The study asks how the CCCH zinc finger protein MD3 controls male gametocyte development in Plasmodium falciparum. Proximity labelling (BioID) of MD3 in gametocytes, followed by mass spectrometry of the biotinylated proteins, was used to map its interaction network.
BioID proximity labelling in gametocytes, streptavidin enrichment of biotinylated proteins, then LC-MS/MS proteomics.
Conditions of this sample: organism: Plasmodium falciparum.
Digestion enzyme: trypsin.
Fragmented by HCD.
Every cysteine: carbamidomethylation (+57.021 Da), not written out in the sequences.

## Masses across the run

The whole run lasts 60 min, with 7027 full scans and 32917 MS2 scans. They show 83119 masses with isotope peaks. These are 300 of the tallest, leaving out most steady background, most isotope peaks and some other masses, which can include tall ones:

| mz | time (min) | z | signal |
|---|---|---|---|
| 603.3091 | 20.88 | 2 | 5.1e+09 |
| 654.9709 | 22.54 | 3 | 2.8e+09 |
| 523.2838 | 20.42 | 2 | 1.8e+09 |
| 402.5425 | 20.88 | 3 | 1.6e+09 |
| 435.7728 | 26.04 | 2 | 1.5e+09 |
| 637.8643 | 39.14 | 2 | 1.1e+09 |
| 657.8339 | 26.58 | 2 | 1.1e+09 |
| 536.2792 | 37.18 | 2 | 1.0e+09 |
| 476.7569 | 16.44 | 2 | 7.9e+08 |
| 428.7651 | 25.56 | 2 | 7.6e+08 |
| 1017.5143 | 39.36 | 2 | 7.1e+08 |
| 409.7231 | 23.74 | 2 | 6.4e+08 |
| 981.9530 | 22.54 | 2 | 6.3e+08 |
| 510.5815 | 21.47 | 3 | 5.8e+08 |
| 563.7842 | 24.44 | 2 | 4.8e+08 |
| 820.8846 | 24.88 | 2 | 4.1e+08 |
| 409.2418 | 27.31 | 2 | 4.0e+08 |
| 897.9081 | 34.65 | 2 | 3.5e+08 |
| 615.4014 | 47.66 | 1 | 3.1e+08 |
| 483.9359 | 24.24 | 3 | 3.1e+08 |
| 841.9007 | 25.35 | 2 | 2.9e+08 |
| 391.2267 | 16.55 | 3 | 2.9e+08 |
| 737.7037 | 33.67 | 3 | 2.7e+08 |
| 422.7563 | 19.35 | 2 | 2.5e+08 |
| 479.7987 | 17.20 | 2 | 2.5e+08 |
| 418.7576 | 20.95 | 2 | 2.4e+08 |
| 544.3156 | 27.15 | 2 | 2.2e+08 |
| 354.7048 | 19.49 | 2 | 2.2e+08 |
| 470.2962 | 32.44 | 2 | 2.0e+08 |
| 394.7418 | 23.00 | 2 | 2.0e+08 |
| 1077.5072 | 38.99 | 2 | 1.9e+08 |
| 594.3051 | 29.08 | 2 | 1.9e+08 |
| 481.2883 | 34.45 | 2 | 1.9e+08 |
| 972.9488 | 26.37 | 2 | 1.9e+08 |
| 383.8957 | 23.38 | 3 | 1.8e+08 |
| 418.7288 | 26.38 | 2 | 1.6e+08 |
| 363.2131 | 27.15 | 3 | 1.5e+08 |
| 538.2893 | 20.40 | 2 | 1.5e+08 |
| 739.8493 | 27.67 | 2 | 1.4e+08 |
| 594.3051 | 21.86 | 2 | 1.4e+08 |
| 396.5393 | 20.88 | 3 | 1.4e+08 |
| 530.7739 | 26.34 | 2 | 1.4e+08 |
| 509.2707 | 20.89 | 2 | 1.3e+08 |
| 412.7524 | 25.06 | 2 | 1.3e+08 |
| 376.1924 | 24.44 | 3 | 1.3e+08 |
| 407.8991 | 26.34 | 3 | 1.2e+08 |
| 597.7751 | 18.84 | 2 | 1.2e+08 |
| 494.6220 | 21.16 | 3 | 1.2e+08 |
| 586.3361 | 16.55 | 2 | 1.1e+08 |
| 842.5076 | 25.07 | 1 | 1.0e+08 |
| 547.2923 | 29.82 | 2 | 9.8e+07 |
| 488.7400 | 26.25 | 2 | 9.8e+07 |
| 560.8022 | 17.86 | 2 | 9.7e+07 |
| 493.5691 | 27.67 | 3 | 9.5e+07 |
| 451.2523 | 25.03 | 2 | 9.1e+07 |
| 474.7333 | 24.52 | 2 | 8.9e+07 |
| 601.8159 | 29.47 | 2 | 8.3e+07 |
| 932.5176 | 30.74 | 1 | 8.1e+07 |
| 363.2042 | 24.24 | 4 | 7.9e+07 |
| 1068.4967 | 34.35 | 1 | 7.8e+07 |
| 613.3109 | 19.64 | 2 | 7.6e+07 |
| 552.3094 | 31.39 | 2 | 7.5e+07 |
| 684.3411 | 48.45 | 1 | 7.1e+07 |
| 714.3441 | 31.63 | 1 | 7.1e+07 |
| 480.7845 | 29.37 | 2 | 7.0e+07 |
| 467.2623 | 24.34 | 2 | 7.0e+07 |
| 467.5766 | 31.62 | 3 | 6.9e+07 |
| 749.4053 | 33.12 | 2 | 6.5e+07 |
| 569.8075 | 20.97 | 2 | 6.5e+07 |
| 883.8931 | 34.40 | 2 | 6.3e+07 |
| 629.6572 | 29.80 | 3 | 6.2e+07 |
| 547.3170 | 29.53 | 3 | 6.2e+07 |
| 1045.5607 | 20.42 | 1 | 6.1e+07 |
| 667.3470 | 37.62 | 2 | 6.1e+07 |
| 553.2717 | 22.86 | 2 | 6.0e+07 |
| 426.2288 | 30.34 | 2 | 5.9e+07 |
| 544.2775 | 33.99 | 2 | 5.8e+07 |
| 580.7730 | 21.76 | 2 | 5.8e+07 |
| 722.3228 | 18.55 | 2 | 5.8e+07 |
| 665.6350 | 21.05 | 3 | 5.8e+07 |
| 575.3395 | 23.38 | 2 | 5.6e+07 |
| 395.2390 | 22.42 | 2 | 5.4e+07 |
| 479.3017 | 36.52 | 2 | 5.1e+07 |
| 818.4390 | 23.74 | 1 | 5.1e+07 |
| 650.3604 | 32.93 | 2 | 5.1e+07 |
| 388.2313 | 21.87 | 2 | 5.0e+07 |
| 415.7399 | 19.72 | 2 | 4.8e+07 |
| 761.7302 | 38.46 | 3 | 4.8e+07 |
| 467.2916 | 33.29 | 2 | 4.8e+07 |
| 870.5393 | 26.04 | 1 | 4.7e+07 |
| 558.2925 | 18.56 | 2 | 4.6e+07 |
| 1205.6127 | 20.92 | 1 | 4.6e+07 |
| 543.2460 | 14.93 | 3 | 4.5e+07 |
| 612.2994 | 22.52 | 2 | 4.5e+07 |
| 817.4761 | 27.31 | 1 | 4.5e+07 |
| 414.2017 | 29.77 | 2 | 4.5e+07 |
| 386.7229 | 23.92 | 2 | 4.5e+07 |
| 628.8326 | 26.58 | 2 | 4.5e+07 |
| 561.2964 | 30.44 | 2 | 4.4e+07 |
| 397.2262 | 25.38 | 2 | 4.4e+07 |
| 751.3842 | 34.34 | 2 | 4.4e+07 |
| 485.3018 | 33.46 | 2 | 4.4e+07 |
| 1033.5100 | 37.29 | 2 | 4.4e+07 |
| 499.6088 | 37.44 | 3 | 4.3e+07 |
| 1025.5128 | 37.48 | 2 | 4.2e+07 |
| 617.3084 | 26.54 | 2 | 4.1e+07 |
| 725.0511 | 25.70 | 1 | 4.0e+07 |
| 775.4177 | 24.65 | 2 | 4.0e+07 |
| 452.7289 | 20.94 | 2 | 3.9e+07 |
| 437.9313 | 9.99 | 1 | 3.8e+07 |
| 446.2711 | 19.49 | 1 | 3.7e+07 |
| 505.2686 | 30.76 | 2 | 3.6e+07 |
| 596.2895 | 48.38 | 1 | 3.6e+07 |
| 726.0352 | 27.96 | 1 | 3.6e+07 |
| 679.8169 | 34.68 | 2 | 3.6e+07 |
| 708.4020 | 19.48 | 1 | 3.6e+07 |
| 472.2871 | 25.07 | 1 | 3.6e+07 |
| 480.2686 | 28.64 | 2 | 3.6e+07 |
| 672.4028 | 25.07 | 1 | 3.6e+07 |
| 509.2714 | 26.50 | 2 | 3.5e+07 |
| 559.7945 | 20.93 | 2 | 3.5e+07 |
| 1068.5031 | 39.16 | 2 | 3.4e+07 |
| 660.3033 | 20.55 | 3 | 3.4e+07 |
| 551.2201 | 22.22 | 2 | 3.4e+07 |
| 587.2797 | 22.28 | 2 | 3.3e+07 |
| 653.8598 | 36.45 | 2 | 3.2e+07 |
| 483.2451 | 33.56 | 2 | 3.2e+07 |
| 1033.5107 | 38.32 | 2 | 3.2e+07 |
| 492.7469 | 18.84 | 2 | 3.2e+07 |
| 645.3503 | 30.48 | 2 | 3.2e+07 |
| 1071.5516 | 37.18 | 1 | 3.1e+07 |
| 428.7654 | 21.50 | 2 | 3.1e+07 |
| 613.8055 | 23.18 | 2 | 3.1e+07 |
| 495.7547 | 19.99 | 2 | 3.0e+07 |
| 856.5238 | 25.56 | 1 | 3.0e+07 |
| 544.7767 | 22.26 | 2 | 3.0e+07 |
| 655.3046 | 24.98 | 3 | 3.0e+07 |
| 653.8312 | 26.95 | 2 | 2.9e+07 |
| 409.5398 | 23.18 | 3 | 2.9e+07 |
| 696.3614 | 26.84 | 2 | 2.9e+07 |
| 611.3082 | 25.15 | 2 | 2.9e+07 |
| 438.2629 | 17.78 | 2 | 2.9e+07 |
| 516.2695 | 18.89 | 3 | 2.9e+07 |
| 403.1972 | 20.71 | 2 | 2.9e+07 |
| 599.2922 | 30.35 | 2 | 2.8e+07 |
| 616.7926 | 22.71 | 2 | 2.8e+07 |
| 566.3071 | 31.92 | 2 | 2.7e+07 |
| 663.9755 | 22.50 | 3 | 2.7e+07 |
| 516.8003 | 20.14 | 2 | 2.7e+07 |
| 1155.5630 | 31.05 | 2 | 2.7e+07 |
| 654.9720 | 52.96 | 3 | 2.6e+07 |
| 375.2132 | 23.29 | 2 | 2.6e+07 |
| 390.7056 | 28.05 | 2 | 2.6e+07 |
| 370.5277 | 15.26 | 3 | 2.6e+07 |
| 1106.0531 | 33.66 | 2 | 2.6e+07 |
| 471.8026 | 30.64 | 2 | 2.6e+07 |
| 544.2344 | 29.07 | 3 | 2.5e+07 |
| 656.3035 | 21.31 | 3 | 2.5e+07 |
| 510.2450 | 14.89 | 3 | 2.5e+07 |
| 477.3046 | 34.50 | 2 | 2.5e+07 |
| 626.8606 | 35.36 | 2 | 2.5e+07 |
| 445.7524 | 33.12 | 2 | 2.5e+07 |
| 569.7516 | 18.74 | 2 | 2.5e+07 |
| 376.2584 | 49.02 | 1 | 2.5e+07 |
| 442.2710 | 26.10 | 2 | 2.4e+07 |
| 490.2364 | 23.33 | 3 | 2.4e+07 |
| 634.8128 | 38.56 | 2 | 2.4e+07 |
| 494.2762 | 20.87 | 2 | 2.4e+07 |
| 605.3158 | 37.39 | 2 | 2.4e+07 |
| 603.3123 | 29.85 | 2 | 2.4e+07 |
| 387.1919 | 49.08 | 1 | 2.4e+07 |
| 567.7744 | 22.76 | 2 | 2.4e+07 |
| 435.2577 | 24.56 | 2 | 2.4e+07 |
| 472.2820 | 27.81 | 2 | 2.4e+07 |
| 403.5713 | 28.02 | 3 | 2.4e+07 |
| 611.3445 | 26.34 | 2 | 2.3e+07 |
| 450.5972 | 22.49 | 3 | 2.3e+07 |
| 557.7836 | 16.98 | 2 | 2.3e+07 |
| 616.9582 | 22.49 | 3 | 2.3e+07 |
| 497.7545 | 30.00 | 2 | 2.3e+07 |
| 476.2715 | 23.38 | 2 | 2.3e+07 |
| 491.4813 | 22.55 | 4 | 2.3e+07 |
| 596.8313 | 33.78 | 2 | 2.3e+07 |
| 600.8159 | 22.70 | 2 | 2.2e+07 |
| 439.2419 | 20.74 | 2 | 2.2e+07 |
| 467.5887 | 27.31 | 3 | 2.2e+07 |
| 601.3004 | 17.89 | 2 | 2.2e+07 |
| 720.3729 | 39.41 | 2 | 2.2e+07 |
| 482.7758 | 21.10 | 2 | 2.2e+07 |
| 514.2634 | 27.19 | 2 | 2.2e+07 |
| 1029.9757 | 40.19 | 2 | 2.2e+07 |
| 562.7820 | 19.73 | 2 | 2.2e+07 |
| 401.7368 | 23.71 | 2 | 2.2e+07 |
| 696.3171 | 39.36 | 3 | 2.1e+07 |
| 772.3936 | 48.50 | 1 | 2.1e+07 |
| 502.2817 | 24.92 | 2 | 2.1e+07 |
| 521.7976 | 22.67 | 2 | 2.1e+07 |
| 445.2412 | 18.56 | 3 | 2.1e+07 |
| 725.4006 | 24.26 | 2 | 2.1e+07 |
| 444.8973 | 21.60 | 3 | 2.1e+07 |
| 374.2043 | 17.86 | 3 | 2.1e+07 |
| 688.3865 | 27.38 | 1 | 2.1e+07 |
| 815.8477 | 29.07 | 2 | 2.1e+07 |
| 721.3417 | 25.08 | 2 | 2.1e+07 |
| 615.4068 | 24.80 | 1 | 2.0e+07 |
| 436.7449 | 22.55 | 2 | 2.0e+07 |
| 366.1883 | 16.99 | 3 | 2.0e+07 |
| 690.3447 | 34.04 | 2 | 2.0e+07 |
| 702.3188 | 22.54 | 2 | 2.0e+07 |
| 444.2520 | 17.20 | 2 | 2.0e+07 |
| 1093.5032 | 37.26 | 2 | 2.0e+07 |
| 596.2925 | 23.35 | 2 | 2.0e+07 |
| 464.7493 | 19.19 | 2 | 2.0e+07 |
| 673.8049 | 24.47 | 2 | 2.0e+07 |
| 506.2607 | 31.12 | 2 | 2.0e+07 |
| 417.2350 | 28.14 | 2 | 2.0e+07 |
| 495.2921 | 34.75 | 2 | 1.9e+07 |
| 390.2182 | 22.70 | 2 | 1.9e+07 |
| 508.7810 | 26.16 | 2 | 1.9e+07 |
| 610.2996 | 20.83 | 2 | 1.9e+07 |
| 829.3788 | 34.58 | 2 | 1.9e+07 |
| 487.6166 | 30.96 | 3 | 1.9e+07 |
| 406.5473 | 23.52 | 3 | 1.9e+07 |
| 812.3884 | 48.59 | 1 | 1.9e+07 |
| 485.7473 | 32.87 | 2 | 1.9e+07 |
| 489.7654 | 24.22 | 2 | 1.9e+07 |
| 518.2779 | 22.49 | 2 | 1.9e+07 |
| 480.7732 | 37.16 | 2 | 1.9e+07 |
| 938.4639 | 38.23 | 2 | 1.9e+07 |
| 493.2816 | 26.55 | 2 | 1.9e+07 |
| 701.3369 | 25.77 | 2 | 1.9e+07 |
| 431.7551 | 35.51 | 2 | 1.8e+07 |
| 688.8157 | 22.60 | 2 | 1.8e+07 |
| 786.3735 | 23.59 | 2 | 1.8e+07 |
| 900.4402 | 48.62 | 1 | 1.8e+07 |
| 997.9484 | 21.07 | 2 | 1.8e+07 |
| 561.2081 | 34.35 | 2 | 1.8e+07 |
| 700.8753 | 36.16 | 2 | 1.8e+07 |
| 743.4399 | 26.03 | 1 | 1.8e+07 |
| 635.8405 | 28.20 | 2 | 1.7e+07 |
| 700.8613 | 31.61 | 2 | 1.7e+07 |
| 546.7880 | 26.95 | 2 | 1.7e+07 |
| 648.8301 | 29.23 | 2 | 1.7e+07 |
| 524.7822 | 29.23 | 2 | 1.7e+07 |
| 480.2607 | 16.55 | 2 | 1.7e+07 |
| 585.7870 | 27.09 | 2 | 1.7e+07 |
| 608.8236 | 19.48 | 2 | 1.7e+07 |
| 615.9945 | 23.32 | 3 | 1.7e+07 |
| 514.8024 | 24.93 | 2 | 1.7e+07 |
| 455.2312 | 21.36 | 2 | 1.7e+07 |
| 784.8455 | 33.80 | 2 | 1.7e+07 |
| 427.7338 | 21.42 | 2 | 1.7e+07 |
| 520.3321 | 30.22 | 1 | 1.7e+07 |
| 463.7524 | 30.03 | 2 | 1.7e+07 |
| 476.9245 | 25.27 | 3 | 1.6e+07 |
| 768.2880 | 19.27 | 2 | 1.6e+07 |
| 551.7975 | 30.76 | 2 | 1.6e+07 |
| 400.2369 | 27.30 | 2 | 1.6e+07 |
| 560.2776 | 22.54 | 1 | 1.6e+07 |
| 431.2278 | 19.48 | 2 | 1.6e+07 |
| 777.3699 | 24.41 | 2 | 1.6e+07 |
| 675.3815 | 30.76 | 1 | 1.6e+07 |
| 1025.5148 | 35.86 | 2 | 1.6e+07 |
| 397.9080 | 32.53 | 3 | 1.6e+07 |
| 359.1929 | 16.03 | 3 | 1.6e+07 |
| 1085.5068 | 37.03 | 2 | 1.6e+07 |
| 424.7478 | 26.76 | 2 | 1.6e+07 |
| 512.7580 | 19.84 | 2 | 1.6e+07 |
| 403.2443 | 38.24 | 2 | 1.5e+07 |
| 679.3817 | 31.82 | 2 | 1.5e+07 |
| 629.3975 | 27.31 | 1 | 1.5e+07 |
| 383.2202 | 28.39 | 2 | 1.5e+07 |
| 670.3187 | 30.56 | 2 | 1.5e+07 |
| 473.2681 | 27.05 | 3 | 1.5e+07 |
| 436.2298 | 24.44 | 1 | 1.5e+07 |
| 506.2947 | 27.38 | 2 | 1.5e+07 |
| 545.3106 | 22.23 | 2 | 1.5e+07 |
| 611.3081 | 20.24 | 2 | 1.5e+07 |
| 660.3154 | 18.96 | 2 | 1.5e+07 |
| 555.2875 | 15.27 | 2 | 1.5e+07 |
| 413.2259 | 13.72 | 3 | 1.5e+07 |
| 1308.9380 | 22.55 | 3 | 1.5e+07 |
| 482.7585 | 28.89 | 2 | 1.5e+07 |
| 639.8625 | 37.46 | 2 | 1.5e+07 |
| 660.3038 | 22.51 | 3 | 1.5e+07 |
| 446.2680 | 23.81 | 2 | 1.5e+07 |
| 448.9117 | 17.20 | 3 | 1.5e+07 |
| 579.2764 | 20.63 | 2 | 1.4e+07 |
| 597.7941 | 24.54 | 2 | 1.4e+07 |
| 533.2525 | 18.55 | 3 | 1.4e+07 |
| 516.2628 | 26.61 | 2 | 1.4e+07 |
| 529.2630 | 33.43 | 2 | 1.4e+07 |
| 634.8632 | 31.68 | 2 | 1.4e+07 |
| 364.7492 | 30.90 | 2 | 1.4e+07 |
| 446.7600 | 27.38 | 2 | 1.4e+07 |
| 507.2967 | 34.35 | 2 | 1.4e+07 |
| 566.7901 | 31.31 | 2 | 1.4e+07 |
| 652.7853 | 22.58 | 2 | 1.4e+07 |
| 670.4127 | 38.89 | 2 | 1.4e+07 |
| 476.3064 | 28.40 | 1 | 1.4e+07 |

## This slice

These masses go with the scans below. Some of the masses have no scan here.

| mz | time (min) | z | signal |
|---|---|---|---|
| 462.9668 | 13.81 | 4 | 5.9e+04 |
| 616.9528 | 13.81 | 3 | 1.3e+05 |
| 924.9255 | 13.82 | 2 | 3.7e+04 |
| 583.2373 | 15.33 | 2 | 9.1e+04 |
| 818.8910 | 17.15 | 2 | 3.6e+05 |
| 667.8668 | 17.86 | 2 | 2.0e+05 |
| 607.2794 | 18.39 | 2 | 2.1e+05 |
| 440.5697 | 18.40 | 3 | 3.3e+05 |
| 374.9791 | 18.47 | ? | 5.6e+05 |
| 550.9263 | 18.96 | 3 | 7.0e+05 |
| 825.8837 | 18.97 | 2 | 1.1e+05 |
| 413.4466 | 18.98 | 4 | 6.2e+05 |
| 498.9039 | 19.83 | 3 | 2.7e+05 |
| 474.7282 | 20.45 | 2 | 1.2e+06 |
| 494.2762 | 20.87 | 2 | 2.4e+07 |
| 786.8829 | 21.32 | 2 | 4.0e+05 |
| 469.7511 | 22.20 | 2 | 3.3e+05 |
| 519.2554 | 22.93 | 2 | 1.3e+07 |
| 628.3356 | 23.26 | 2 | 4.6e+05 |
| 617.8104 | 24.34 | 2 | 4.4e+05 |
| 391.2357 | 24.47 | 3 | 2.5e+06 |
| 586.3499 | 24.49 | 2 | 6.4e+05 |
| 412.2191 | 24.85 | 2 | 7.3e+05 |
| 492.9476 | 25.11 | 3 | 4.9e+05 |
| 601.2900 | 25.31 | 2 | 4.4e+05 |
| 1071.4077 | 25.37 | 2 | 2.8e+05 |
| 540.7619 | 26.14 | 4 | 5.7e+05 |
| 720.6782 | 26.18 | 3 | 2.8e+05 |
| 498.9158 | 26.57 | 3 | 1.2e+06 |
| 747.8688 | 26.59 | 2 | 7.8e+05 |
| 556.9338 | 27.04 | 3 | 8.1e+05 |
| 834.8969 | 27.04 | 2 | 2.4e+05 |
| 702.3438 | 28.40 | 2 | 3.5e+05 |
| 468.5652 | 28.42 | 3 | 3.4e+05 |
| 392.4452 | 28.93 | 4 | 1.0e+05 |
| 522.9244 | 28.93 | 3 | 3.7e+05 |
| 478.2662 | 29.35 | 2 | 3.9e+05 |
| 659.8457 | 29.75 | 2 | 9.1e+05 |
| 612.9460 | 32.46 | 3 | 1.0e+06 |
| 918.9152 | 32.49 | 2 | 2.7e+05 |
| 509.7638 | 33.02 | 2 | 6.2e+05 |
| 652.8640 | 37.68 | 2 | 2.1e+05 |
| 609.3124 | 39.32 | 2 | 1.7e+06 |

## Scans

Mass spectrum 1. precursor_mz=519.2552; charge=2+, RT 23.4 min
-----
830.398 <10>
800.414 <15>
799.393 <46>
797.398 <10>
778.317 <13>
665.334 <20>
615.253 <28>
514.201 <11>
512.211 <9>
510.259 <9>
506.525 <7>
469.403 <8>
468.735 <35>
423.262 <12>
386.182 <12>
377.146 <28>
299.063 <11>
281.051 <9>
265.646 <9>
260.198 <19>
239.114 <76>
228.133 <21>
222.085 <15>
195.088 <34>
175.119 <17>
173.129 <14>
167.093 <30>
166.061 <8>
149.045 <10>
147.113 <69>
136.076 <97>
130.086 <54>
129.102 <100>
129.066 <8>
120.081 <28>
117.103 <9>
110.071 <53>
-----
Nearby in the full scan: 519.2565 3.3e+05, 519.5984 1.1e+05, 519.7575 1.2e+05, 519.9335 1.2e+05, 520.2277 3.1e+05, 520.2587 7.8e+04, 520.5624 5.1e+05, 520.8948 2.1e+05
First choice: THFNDYLK - confident, 99%
Annotation: 129.102 is y1-H2O, 136.076 is Y immonium, 239.114 is b2, 147.113 is y1, 130.086 is y1-NH3, 110.071 is H immonium, 799.393 is y6, 468.735 is y7++, 120.081 is F immonium, 377.146 is internal FND, 615.253 is b5, 260.198 is y2, 778.317 is b6, 423.262 is y3, 386.182 is b3

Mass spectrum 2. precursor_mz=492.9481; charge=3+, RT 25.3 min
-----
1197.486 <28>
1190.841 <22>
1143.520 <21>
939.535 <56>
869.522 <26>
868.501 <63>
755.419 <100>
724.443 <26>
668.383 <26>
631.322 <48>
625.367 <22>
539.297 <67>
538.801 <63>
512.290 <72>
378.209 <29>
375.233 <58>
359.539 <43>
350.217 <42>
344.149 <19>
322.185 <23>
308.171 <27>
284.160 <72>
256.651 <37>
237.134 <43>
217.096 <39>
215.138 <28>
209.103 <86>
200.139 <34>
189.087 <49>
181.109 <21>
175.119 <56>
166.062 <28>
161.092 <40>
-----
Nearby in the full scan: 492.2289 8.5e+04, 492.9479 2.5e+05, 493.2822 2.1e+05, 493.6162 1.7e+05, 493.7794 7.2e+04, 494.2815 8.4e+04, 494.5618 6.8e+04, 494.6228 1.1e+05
First choice: STLVHAISGVHTVR - confident, 99%
Annotation: 755.419 is y7, 209.103 is internal HA, 512.290 is y4, 284.160 is b3-H2O, 539.297 is y10++ isotope, 868.501 is y8, 538.801 is y10++, 375.233 is y3, 939.535 is y9, 175.119 is y1, 189.087 is b2, 237.134 is internal VH, 350.217 is internal LVH, 161.092 is a2, 256.651 is y4++, 378.209 is y7++, 215.138 is internal TL, 308.171 is internal VHA, 668.383 is y6, 322.185 is internal HAI, 181.109 is internal HA-CO

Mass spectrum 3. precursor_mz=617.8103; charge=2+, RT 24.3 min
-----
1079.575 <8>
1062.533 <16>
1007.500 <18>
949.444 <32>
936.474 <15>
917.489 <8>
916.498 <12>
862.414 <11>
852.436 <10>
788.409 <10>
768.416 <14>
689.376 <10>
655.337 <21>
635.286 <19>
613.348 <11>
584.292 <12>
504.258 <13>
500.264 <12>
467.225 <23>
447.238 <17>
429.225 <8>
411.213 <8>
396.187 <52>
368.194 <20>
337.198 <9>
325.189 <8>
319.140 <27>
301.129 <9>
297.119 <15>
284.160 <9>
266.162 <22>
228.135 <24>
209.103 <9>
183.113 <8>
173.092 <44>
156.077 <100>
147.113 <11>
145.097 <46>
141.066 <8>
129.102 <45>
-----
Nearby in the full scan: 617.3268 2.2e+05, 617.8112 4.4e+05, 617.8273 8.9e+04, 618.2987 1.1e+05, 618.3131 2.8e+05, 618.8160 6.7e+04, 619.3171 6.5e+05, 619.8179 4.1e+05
First choice: TALSNLTEEEK - confident, 99%
Annotation: 145.097 is a2, 129.102 is y1-H2O, 173.092 is b2, 949.444 is y8, 635.286 is y5, 1062.533 is y9, 862.414 is y7, 147.113 is y1

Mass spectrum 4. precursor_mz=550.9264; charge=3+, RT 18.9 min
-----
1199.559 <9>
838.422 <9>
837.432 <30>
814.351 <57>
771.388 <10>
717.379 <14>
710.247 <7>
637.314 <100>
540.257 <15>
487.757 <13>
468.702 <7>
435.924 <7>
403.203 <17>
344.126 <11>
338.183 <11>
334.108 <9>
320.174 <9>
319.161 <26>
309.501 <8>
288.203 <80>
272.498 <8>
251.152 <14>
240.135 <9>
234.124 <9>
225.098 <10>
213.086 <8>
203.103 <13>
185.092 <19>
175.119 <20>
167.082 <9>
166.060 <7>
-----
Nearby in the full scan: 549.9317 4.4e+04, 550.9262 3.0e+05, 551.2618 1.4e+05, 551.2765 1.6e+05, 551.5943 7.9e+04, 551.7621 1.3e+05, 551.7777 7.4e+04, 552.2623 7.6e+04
First choice: ETMSDIHSIPHNNR - probable, 90%
Annotation: 637.314 is y5, 814.351 is b7, 837.432 is y7, 319.161 is y5++, 175.119 is y1, 403.203 is y3, 540.257 is y4, 251.152 is internal IH, 487.757 is y8++, 203.103 is a2, 344.126 is b3-H2O, 338.183 is internal IHS, 225.098 is internal HS, 334.108 is internal MSD, 213.086 is b2-H2O

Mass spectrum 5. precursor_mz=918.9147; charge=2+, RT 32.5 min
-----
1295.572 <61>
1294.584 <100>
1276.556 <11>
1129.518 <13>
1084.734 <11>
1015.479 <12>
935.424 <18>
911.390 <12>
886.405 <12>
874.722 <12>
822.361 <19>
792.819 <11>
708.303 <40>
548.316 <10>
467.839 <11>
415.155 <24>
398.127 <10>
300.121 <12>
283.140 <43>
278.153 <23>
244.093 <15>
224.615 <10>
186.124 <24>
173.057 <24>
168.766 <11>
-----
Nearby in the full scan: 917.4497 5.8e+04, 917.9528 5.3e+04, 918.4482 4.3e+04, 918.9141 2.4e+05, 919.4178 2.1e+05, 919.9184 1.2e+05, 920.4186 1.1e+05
First choice: DGANGKPFDINPDSMMK - confident, 99%
Annotation: 1294.584 is y11, 708.303 is y6, 186.124 is internal GK, 415.155 is b5, 173.057 is b2, 278.153 is y2, 822.361 is y7, 935.424 is y8, 244.093 is b3, 1129.518 is b11, 300.121 is internal PDS, 1015.479 is b10, 1276.556 is y11-H2O, 398.127 is b5-NH3

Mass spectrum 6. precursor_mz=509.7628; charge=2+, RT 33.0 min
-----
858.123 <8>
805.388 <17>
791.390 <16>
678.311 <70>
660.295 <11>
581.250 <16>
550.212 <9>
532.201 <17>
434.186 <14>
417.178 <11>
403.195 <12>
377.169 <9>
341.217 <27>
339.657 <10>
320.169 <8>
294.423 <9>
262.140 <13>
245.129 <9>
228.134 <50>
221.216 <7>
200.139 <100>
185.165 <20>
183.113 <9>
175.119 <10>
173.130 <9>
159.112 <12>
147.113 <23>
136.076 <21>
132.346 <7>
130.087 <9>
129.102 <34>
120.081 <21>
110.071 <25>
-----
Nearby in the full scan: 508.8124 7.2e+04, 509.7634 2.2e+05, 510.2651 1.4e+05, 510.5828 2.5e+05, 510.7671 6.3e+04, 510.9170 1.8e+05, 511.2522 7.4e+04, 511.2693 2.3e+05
First choice: NLIPFGDDK - confident, 99%
Annotation: 200.139 is a2, 678.311 is y6, 228.134 is b2, 129.102 is y1-H2O, 341.217 is b3, 147.113 is y1, 120.081 is F immonium, 532.201 is internal PFGDD, 581.250 is y5, 791.390 is y7, 434.186 is y4, 262.140 is y2, 417.178 is internal PFGD, 660.295 is y6-H2O, 339.657 is y6++, 245.129 is internal PF, 130.087 is y1-NH3, 377.169 is y3

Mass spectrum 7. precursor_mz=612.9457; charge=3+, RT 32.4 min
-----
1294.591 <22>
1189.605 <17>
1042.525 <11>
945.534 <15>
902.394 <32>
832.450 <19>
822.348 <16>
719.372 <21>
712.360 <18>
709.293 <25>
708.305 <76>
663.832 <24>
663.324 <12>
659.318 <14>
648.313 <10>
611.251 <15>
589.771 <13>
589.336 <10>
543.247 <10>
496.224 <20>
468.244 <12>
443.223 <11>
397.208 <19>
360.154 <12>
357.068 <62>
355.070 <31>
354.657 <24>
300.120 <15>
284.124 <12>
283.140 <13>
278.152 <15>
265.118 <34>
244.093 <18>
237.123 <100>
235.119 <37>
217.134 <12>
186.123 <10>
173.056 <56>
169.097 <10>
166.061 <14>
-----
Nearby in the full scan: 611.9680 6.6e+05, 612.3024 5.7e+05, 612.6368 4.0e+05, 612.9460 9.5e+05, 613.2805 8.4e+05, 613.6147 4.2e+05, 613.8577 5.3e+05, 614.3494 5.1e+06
Same neutral mass as scan 5, at another charge and at about the same time. The peaks in common include scan 5's b2, b3, y2, y6, y7 and y11.
First choice: DGANGKPFDINPDSMMK - confident, 99%
Annotation: 708.305 is y6, 173.056 is b2, 902.394 is b9, 354.657 is y6++, 1294.591 is y11, 496.224 is y4, 244.093 is b3, 822.348 is y7, 611.251 is y5, 278.152 is y2, 300.120 is internal PDS, 360.154 is internal PFD, 543.247 is b6

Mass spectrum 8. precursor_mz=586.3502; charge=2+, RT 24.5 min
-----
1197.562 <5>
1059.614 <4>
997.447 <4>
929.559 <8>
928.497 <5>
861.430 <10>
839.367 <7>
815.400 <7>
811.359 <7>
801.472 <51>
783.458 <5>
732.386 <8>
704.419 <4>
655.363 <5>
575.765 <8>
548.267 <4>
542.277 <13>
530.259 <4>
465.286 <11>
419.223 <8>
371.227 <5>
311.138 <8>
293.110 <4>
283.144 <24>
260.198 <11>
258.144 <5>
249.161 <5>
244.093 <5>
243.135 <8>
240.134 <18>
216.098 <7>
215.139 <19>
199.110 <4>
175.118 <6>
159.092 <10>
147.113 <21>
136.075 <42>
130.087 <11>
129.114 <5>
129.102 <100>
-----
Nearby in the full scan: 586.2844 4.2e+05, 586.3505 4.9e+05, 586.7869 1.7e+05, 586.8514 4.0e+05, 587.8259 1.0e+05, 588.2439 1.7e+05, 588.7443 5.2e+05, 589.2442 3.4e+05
First choice: LEKPTTLELK - confident, 99%
Annotation: 129.102 is y1-H2O, 801.472 is y7, 147.113 is y1, 215.139 is a2, 130.087 is y1-NH3, 260.198 is y2, 465.286 is y8++, 929.559 is y8, 243.135 is b2, 371.227 is b3, 783.458 is b7, 655.363 is internal PTTLEL, 704.419 is y6

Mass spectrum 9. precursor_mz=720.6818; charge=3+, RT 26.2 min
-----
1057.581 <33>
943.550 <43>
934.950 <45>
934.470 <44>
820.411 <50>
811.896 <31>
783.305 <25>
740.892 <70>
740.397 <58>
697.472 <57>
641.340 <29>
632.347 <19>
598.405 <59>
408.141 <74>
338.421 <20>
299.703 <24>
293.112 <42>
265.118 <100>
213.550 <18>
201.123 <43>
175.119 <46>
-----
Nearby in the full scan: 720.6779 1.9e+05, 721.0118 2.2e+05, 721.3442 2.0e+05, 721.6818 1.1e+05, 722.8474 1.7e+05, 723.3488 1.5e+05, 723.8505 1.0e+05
First choice: YEDICPTSHNMDVPVVKR - confident, 99%
Annotation: 265.118 is a2, 408.141 is b3, 740.892 is y13++ isotope, 598.405 is y5, 740.397 is y13++, 697.472 is y6, 820.411 is y14++, 175.119 is y1, 934.470 is y16++, 943.550 is y8, 293.112 is b2, 1057.581 is y9, 811.896 is y14-NH3++, 641.340 is y11++, 299.703 is y5++, 632.347 is y11-H2O++

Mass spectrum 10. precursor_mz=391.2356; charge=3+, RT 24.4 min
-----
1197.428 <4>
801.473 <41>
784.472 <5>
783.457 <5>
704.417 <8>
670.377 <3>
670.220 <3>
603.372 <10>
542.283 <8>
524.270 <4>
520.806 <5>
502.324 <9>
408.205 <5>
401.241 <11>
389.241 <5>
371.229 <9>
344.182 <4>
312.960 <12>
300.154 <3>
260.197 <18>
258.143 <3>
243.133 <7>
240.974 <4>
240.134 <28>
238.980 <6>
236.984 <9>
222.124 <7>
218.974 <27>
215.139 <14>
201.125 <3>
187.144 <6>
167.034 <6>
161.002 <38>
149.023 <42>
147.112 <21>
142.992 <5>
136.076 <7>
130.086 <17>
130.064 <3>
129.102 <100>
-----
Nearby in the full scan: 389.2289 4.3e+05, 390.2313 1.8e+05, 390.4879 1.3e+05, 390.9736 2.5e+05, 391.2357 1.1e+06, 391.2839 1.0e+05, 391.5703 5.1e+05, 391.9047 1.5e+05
The same neutral mass as scan 8, in a different charge state and at about the same time. Recurring here: scan 8's b2, b3, b7, y1, y2, y6 and y7.
First choice: LEKPTTLELK - confident, 99%
Annotation: 129.102 is y1-H2O, 801.473 is y7, 147.112 is y1, 260.197 is y2, 130.086 is y1-NH3, 215.139 is a2, 401.241 is y7++, 603.372 is y5, 371.229 is b3, 502.324 is y4, 704.417 is y6, 542.283 is internal PTTLE, 243.133 is b2, 389.241 is y3, 783.457 is b7, 520.806 is y9-H2O++, 344.182 is internal TLE, 670.377 is b6, 300.154 is internal PTT

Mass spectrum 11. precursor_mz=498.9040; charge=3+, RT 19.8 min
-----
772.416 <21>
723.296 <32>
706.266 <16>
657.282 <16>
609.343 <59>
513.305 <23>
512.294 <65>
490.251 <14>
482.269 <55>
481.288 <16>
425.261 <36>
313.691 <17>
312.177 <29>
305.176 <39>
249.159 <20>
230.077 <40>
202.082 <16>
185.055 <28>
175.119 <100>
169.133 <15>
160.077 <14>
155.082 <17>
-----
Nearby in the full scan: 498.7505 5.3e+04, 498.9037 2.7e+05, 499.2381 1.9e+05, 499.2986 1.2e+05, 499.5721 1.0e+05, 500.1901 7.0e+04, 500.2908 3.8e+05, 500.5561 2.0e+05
First choice: DNSYKDYPSLHR - confident, 99%
Annotation: 175.119 is y1, 512.294 is y4, 609.343 is y5, 230.077 is b2, 305.176 is y5++, 425.261 is y3, 723.296 is b6, 312.177 is y2, 772.416 is y6, 202.082 is a2, 706.266 is b6-NH3

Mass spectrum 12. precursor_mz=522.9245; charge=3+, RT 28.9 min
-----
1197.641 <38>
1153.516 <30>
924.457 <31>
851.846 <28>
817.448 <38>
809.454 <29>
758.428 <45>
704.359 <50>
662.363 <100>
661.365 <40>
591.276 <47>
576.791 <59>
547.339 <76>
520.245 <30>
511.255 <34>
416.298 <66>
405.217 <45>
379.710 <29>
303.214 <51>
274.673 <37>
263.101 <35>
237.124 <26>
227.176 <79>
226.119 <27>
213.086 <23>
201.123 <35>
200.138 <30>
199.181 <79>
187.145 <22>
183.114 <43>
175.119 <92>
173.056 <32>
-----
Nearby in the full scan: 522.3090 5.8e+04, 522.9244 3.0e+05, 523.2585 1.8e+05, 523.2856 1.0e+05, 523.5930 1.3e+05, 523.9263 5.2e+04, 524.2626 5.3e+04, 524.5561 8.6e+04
First choice: GDNKLDDFDMLKR - confident, 99%
Annotation: 662.363 is y5, 175.119 is y1, 547.339 is y4, 416.298 is y3, 576.791 is y9++, 303.214 is y2, 405.217 is y6++, 263.101 is internal DF, 511.255 is b5-NH3, 173.056 is b2, 924.457 is y7, 200.138 is y3-NH3++, 520.245 is y8++

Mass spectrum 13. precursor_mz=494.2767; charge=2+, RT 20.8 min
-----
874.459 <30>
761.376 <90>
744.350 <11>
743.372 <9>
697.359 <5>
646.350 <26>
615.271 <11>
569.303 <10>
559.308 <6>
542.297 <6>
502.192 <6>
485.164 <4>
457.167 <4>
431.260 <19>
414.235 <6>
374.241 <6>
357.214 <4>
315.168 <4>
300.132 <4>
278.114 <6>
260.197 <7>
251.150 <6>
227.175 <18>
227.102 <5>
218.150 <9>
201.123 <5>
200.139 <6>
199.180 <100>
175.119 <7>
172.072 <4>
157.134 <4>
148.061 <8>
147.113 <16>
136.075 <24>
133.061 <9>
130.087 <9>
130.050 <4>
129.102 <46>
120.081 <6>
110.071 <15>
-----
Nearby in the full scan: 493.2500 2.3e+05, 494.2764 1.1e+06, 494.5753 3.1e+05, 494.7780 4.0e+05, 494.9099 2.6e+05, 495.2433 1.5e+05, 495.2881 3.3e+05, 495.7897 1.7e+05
First choice: LLDSQGNLK - confident, 99%
Annotation: 199.180 is a2, 761.376 is y7, 129.102 is y1-H2O, 874.459 is y8, 646.350 is y6, 431.260 is y4, 227.175 is b2, 147.113 is y1, 744.350 is y7-NH3, 743.372 is y7-H2O, 130.087 is y1-NH3, 260.197 is y2, 374.241 is y3, 414.235 is y4-NH3, 542.297 is y5-NH3, 357.214 is y3-NH3, 315.168 is y6-NH3++, 172.072 is internal GN, 300.132 is internal QGN

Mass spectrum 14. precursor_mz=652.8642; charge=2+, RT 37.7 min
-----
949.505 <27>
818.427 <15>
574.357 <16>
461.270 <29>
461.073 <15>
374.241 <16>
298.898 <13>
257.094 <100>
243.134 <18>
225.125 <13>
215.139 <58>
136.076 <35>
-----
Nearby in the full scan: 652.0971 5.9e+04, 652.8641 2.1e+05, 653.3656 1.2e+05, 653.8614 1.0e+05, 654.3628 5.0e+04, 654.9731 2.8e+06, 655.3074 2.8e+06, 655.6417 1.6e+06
First choice: EIINNFISNIK - confident, 99%
Annotation: 215.139 is a2, 461.270 is y4, 949.505 is y8, 243.134 is b2, 574.357 is y5, 374.241 is y3, 818.427 is y7-NH3, 225.125 is b2-H2O

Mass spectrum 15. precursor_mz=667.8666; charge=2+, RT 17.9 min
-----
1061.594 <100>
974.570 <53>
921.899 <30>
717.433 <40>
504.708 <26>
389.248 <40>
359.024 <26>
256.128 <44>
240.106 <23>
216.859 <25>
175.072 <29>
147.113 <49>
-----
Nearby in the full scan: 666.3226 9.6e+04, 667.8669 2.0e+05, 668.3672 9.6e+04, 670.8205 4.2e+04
First choice: SSVSGSINTINKK - confident, 99%
Annotation: 1061.594 is y10, 974.570 is y9, 147.113 is y1, 256.128 is b3-H2O, 389.248 is y3, 717.433 is y6, 175.072 is b2

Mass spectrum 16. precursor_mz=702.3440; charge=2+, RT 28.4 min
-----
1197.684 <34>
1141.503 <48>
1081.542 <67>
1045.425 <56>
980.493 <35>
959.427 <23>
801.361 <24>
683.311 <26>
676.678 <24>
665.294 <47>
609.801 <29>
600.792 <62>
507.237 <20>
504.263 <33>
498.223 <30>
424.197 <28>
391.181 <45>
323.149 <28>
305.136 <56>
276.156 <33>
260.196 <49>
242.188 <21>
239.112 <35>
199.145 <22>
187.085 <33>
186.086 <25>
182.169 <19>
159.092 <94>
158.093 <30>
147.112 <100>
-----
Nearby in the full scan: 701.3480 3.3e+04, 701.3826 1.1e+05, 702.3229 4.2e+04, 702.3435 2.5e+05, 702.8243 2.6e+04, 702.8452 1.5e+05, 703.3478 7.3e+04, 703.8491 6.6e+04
First choice: NAHTYDVEDVLK - confident, 99%
Annotation: 147.112 is y1, 1081.542 is y9, 600.792 is y10-H2O++, 1045.425 is b9, 305.136 is b3-H2O, 260.196 is y2, 980.493 is y8, 239.112 is internal HT, 158.093 is a2, 609.801 is y10++, 424.197 is b4, 323.149 is b3, 186.086 is b2, 801.361 is b7, 242.188 is y2-H2O

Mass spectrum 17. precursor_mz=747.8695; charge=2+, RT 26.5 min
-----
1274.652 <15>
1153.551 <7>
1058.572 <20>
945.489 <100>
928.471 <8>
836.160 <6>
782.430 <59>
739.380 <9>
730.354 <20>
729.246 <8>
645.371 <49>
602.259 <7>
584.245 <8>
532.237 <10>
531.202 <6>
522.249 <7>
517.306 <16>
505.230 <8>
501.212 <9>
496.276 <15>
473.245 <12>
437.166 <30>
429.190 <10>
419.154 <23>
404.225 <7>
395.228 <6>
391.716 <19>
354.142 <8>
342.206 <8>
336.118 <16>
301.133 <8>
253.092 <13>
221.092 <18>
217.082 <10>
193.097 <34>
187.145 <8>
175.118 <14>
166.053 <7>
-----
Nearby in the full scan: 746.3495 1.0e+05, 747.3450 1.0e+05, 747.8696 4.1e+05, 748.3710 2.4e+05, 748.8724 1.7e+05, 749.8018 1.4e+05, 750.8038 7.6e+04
First choice: GYDTIYHQLQTR - confident, 99%
Annotation: 945.489 is y7, 782.430 is y6, 645.371 is y5, 193.097 is a2, 437.166 is b4, 419.154 is b4-H2O, 1058.572 is y8, 391.716 is y6++, 221.092 is b2, 517.306 is y4, 336.118 is b3, 1274.652 is y10, 175.118 is y1, 473.245 is y7++, 532.237 is b5-H2O, 429.190 is internal YHQ, 217.082 is internal DT, 928.471 is y7-NH3, 404.225 is y3

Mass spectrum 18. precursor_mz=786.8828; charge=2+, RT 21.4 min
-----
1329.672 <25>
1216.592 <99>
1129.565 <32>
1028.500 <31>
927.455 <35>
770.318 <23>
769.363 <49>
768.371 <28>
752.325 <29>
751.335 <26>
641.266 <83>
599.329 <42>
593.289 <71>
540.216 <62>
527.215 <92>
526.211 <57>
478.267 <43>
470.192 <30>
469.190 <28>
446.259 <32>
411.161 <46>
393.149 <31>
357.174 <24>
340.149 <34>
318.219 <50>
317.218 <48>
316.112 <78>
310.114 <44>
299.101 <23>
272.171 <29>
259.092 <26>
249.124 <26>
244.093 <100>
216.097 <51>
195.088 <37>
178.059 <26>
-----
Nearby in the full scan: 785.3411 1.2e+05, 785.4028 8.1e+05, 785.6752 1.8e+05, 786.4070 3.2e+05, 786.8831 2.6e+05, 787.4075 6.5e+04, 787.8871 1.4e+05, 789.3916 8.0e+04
First choice: NEISTTNDVNNVPR - confident, 99%
Annotation: 244.093 is b2, 1216.592 is y11, 216.097 is a2, 599.329 is y5, 927.455 is y8, 340.149 is b3-NH3, 1129.565 is y10, 1028.500 is y9, 272.171 is y2, 1329.672 is y12, 357.174 is b3

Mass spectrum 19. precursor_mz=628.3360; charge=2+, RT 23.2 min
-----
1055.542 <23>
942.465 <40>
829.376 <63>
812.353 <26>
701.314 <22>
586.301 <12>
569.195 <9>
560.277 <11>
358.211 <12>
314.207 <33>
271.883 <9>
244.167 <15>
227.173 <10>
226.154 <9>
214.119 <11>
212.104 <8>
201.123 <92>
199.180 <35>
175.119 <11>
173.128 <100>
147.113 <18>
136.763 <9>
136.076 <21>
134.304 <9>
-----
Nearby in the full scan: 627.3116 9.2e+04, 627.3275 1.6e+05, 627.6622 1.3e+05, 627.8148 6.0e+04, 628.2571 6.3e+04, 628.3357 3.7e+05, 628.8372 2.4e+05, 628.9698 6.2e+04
First choice: SILIQDNNNPK - confident, 99%
Annotation: 173.128 is a2, 201.123 is b2, 829.376 is y7, 942.465 is y8, 199.180 is internal IL-CO, 314.207 is b3, 812.353 is y7-NH3, 1055.542 is y9, 701.314 is y6, 147.113 is y1, 244.167 is y2, 358.211 is y3, 586.301 is y5, 227.173 is internal IL, 226.154 is y2-H2O, 212.104 is internal NP

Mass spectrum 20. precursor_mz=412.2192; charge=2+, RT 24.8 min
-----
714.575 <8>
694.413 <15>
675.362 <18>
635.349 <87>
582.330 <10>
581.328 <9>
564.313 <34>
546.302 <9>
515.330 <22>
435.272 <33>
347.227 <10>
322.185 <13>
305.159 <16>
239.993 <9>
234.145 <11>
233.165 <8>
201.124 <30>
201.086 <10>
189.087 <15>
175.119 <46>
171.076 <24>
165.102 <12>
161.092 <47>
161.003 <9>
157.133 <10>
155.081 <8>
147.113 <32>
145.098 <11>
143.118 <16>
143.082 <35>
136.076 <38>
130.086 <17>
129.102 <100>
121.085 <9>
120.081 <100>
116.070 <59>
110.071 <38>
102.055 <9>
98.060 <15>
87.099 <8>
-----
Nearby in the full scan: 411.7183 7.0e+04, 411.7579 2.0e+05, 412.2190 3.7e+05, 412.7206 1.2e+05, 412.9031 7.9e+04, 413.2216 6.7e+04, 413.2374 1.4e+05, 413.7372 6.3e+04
First choice: STAELFR - confident, 99%
Annotation: 120.081 is F immonium, 635.349 is y5, 161.092 is a2, 175.119 is y1, 564.313 is y4, 435.272 is y3, 171.076 is b2-H2O, 305.159 is y2-NH3, 189.087 is b2, 322.185 is y2, 201.086 is internal AE, 102.055 is E immonium, 546.302 is y4-H2O, 121.085 is F immonium isotope

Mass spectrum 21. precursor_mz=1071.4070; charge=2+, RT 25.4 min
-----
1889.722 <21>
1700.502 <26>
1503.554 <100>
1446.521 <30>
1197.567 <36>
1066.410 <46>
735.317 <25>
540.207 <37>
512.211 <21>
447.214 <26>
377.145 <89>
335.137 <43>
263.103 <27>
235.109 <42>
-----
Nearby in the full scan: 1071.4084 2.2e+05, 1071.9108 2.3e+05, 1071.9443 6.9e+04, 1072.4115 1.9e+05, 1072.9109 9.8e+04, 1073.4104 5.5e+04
First choice: DFNYVGGCYGCNQCNGEK - probable, 90%
Annotation: 1503.554 is y13, 377.145 is b3, 1066.410 is y9, 235.109 is a2, 540.207 is b4, 1446.521 is y12, 263.103 is b2, 447.214 is y4, 735.317 is y6, 512.211 is a4

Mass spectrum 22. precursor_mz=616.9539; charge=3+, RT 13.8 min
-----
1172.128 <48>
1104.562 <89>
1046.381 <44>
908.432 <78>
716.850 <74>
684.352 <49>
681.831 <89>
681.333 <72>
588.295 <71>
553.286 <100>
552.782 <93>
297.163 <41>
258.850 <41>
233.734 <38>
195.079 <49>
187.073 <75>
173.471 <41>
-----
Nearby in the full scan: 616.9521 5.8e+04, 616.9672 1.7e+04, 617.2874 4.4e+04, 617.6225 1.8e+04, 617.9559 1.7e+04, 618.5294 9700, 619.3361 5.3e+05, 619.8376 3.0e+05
First choice: EGETAGEAPVSHHAATER - probable, 90%
Annotation: 553.286 is y10++ isotope, 552.782 is y10++, 681.831 is y13++ isotope, 1104.562 is y10, 908.432 is y8, 187.073 is b2, 716.850 is y14++, 681.333 is y13++, 588.295 is y11++, 684.352 is y6

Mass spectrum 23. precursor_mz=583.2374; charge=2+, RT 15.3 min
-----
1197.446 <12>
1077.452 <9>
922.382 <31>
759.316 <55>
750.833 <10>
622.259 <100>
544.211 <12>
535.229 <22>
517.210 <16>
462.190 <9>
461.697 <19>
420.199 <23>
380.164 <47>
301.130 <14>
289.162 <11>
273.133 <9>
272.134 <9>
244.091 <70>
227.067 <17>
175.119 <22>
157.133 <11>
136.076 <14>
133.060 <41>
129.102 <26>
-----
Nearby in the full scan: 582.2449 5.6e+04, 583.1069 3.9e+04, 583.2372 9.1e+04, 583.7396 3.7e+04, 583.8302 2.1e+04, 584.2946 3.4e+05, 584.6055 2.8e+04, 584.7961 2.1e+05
First choice: DQYHSDMNR - confident, 99%
Annotation: 622.259 is y5, 244.091 is b2, 759.316 is y6, 380.164 is y6++, 922.382 is y7, 420.199 is y3, 175.119 is y1, 535.229 is y4, 461.697 is y7++, 227.067 is b2-NH3, 517.210 is y4-H2O, 136.076 is Y immonium, 301.130 is internal YH, 544.211 is b4, 289.162 is y2, 273.133 is internal YH-CO, 272.134 is y2-NH3

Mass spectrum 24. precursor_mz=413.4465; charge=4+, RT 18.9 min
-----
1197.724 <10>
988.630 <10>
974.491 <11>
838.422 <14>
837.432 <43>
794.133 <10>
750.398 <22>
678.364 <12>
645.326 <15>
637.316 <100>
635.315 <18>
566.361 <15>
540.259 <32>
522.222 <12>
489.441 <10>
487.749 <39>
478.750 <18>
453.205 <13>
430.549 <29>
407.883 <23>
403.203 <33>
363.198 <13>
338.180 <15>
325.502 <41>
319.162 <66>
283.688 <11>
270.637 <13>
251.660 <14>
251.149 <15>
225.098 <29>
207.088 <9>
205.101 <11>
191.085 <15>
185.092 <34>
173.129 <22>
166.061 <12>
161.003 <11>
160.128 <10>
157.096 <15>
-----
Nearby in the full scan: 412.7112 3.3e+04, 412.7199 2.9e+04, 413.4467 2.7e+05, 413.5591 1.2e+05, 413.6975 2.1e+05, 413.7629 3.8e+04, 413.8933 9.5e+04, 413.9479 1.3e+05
Same neutral mass as scan 4, in a different charge state and at about the same time. Shared peaks include scan 4's y3, y4, y5, y5++, y7 and y8++.
First choice: ETMSDIHSIPHNNR - confident, 99%
Annotation: 637.316 is y5, 319.162 is y5++, 837.432 is y7, 325.502 is y8+++, 487.749 is y8++, 403.203 is y3, 540.259 is y4, 225.098 is internal HS, 430.549 is y11+++, 750.398 is y6, 645.326 is y11++, 251.149 is internal IH, 338.180 is internal IHS, 363.198 is y9+++, 270.637 is y4++, 974.491 is y8, 207.088 is internal HS-H2O

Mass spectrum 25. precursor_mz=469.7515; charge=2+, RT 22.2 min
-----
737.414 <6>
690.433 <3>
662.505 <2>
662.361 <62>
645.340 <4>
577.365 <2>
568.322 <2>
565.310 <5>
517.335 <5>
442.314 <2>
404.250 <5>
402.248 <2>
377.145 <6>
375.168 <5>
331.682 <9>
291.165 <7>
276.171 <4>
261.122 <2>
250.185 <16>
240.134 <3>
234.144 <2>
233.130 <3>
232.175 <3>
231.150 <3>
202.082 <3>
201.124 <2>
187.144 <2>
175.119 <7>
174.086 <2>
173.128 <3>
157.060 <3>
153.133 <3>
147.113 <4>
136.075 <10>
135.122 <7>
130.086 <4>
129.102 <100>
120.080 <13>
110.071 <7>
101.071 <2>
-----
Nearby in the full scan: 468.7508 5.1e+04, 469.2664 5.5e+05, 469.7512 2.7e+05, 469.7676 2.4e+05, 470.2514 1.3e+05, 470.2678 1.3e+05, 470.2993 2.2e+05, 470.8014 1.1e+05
First choice: SNGYLIGSK - probable, 90%
Annotation: 129.102 is y1-H2O, 136.075 is Y immonium, 291.165 is y3, 737.414 is y7, 404.250 is y4, 517.335 is y5, 147.113 is y1, 130.086 is y1-NH3, 202.082 is b2, 234.144 is y2, 174.086 is a2

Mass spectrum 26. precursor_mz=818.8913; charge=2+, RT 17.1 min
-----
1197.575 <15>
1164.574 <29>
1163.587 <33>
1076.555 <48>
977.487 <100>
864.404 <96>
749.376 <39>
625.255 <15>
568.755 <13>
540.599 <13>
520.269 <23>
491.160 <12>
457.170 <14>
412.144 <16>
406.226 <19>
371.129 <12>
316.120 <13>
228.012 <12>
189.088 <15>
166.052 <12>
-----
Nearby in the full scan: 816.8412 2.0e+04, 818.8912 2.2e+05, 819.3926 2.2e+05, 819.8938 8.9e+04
First choice: STGNNSVIDTQNGTTK - confident, 99%
Annotation: 977.487 is y9, 864.404 is y8, 1076.555 is y10, 749.376 is y7, 1163.587 is y11, 520.269 is y5, 406.226 is y4, 189.088 is b2, 457.170 is b5-NH3

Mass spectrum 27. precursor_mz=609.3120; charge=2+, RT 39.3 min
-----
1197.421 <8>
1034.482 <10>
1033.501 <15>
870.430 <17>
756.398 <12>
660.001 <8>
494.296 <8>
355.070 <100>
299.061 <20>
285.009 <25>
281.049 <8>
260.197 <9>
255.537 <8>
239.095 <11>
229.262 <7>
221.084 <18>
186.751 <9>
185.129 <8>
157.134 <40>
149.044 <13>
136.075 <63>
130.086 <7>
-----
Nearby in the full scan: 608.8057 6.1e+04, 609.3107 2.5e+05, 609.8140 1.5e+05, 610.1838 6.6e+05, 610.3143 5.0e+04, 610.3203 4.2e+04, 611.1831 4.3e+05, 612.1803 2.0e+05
First choice: ALYNFDSFIK - confident, 99%
Annotation: 136.075 is Y immonium, 157.134 is a2, 870.430 is y7, 1033.501 is y8, 756.398 is y6, 260.197 is y2, 494.296 is y4, 185.129 is b2, 130.086 is y1-NH3

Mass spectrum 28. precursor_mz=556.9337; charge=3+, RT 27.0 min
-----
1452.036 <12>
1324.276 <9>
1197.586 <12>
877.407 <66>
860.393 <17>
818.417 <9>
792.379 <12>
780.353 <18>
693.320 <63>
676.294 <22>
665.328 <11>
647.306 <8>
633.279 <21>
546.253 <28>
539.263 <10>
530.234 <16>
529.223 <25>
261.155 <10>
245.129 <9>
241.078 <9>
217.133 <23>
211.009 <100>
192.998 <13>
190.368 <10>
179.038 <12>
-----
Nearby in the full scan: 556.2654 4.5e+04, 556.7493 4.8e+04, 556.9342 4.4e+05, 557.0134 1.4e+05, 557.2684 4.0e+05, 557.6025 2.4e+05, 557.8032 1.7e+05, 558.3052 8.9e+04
First choice: KSTDNFVPFEENNK - probable, 90%
Annotation: 877.407 is y7, 693.320 is b6, 546.253 is b5, 529.223 is b5-NH3, 217.133 is internal PF-CO, 676.294 is b6-NH3, 633.279 is y5, 780.353 is y6, 860.393 is y7-NH3, 792.379 is b7, 665.328 is a6, 261.155 is y2, 245.129 is internal PF

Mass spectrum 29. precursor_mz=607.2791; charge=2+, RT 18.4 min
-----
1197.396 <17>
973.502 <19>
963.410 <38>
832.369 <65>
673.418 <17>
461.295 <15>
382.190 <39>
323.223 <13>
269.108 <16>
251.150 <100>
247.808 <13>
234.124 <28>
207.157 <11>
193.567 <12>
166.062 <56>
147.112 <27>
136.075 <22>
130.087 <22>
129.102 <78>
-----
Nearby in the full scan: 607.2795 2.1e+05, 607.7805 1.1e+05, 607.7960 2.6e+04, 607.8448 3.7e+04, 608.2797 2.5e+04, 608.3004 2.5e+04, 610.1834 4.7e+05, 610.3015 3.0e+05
First choice: IHMPTDEENK - probable, 90%
Annotation: 251.150 is b2, 129.102 is y1-H2O, 832.369 is y7, 382.190 is b3, 963.410 is y8, 147.112 is y1, 130.087 is y1-NH3, 269.108 is internal HM

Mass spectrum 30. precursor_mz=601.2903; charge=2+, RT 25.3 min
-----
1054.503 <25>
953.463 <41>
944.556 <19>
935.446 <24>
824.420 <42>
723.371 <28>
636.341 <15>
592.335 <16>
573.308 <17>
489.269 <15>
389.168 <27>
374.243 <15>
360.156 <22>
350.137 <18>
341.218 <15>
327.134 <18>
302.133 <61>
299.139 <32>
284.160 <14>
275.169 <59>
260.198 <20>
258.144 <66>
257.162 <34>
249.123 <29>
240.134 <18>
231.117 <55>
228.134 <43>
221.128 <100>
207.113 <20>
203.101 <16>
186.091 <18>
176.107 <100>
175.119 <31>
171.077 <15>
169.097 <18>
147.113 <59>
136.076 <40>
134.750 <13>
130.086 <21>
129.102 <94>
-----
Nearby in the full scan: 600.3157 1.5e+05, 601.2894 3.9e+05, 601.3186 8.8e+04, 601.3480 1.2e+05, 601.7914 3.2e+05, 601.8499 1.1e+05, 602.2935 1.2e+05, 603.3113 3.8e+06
First choice: FTETSFDVQK - confident, 99%
Annotation: 221.128 is a2, 129.102 is y1-H2O, 258.144 is y2-NH3, 147.113 is y1, 275.169 is y2, 231.117 is b2-H2O, 228.134 is internal VQ, 824.420 is y7, 953.463 is y8, 257.162 is y2-H2O, 249.123 is b2, 723.371 is y6, 1054.503 is y9, 935.446 is y8-H2O, 360.156 is b3-H2O, 130.086 is y1-NH3, 350.137 is internal SFD, 374.243 is y3, 489.269 is y4, 636.341 is y5

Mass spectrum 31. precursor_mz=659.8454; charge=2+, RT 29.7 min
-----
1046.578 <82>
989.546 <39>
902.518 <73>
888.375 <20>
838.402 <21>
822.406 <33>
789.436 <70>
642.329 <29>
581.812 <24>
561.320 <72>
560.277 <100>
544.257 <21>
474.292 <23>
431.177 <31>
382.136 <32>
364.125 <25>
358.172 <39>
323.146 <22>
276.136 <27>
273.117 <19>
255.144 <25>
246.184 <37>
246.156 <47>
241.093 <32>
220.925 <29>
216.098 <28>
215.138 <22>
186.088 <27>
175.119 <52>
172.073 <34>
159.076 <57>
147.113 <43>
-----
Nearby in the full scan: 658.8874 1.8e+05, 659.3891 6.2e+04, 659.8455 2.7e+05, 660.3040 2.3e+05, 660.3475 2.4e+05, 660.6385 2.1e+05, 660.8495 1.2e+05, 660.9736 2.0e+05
First choice: SANGSLEVSDIVK - confident, 99%
Annotation: 1046.578 is y10, 902.518 is y8, 561.320 is y5, 789.436 is y7, 159.076 is b2, 147.113 is y1, 989.546 is y9, 246.184 is y2, 172.073 is internal NG, 431.177 is internal EVSD, 186.088 is internal AN, 474.292 is y4, 273.117 is b3

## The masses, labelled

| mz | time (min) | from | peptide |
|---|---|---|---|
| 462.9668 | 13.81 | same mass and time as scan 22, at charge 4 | EGETAGEAPVSHHAATER |
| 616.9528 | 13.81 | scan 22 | EGETAGEAPVSHHAATER |
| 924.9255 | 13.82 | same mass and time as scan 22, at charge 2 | EGETAGEAPVSHHAATER |
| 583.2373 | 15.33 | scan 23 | DQYHSDMNR |
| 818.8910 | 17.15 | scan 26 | STGNNSVIDTQNGTTK |
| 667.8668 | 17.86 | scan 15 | SSVSGSINTINKK |
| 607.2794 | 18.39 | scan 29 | IHMPTDEENK |
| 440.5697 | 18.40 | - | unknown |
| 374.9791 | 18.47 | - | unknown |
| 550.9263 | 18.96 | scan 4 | ETMSDIHSIPHNNR |
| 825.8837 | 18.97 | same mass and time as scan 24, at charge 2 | ETMSDIHSIPHNNR |
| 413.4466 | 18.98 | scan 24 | ETMSDIHSIPHNNR |
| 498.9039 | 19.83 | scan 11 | DNSYKDYPSLHR |
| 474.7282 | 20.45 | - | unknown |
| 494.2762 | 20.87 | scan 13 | LLDSQGNLK |
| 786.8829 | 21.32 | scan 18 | NEISTTNDVNNVPR |
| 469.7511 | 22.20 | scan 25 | SNGYLIGSK |
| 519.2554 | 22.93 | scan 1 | THFNDYLK |
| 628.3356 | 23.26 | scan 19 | SILIQDNNNPK |
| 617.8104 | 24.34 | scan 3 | TALSNLTEEEK |
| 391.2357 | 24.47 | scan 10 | LEKPTTLELK |
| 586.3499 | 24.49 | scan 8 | LEKPTTLELK |
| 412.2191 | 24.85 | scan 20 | STAELFR |
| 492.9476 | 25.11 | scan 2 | STLVHAISGVHTVR |
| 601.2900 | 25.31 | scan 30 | FTETSFDVQK |
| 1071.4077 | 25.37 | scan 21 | DFNYVGGCYGCNQCNGEK |
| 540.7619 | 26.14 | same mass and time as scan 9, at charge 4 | YEDICPTSHNMDVPVVKR |
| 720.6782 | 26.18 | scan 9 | YEDICPTSHNMDVPVVKR |
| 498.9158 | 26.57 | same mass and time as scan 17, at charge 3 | GYDTIYHQLQTR |
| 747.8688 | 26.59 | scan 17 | GYDTIYHQLQTR |
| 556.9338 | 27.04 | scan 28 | KSTDNFVPFEENNK |
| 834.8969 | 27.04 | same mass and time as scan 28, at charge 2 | KSTDNFVPFEENNK |
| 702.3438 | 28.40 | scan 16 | NAHTYDVEDVLK |
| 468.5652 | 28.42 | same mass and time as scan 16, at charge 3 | NAHTYDVEDVLK |
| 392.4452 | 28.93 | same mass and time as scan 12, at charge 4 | GDNKLDDFDMLKR |
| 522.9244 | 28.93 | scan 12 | GDNKLDDFDMLKR |
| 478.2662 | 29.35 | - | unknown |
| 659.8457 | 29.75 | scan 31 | SANGSLEVSDIVK |
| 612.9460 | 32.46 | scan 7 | DGANGKPFDINPDSMMK |
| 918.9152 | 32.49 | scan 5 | DGANGKPFDINPDSMMK |
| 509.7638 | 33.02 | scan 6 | NLIPFGDDK |
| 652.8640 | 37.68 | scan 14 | EIINNFISNIK |
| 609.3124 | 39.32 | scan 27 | ALYNFDSFIK |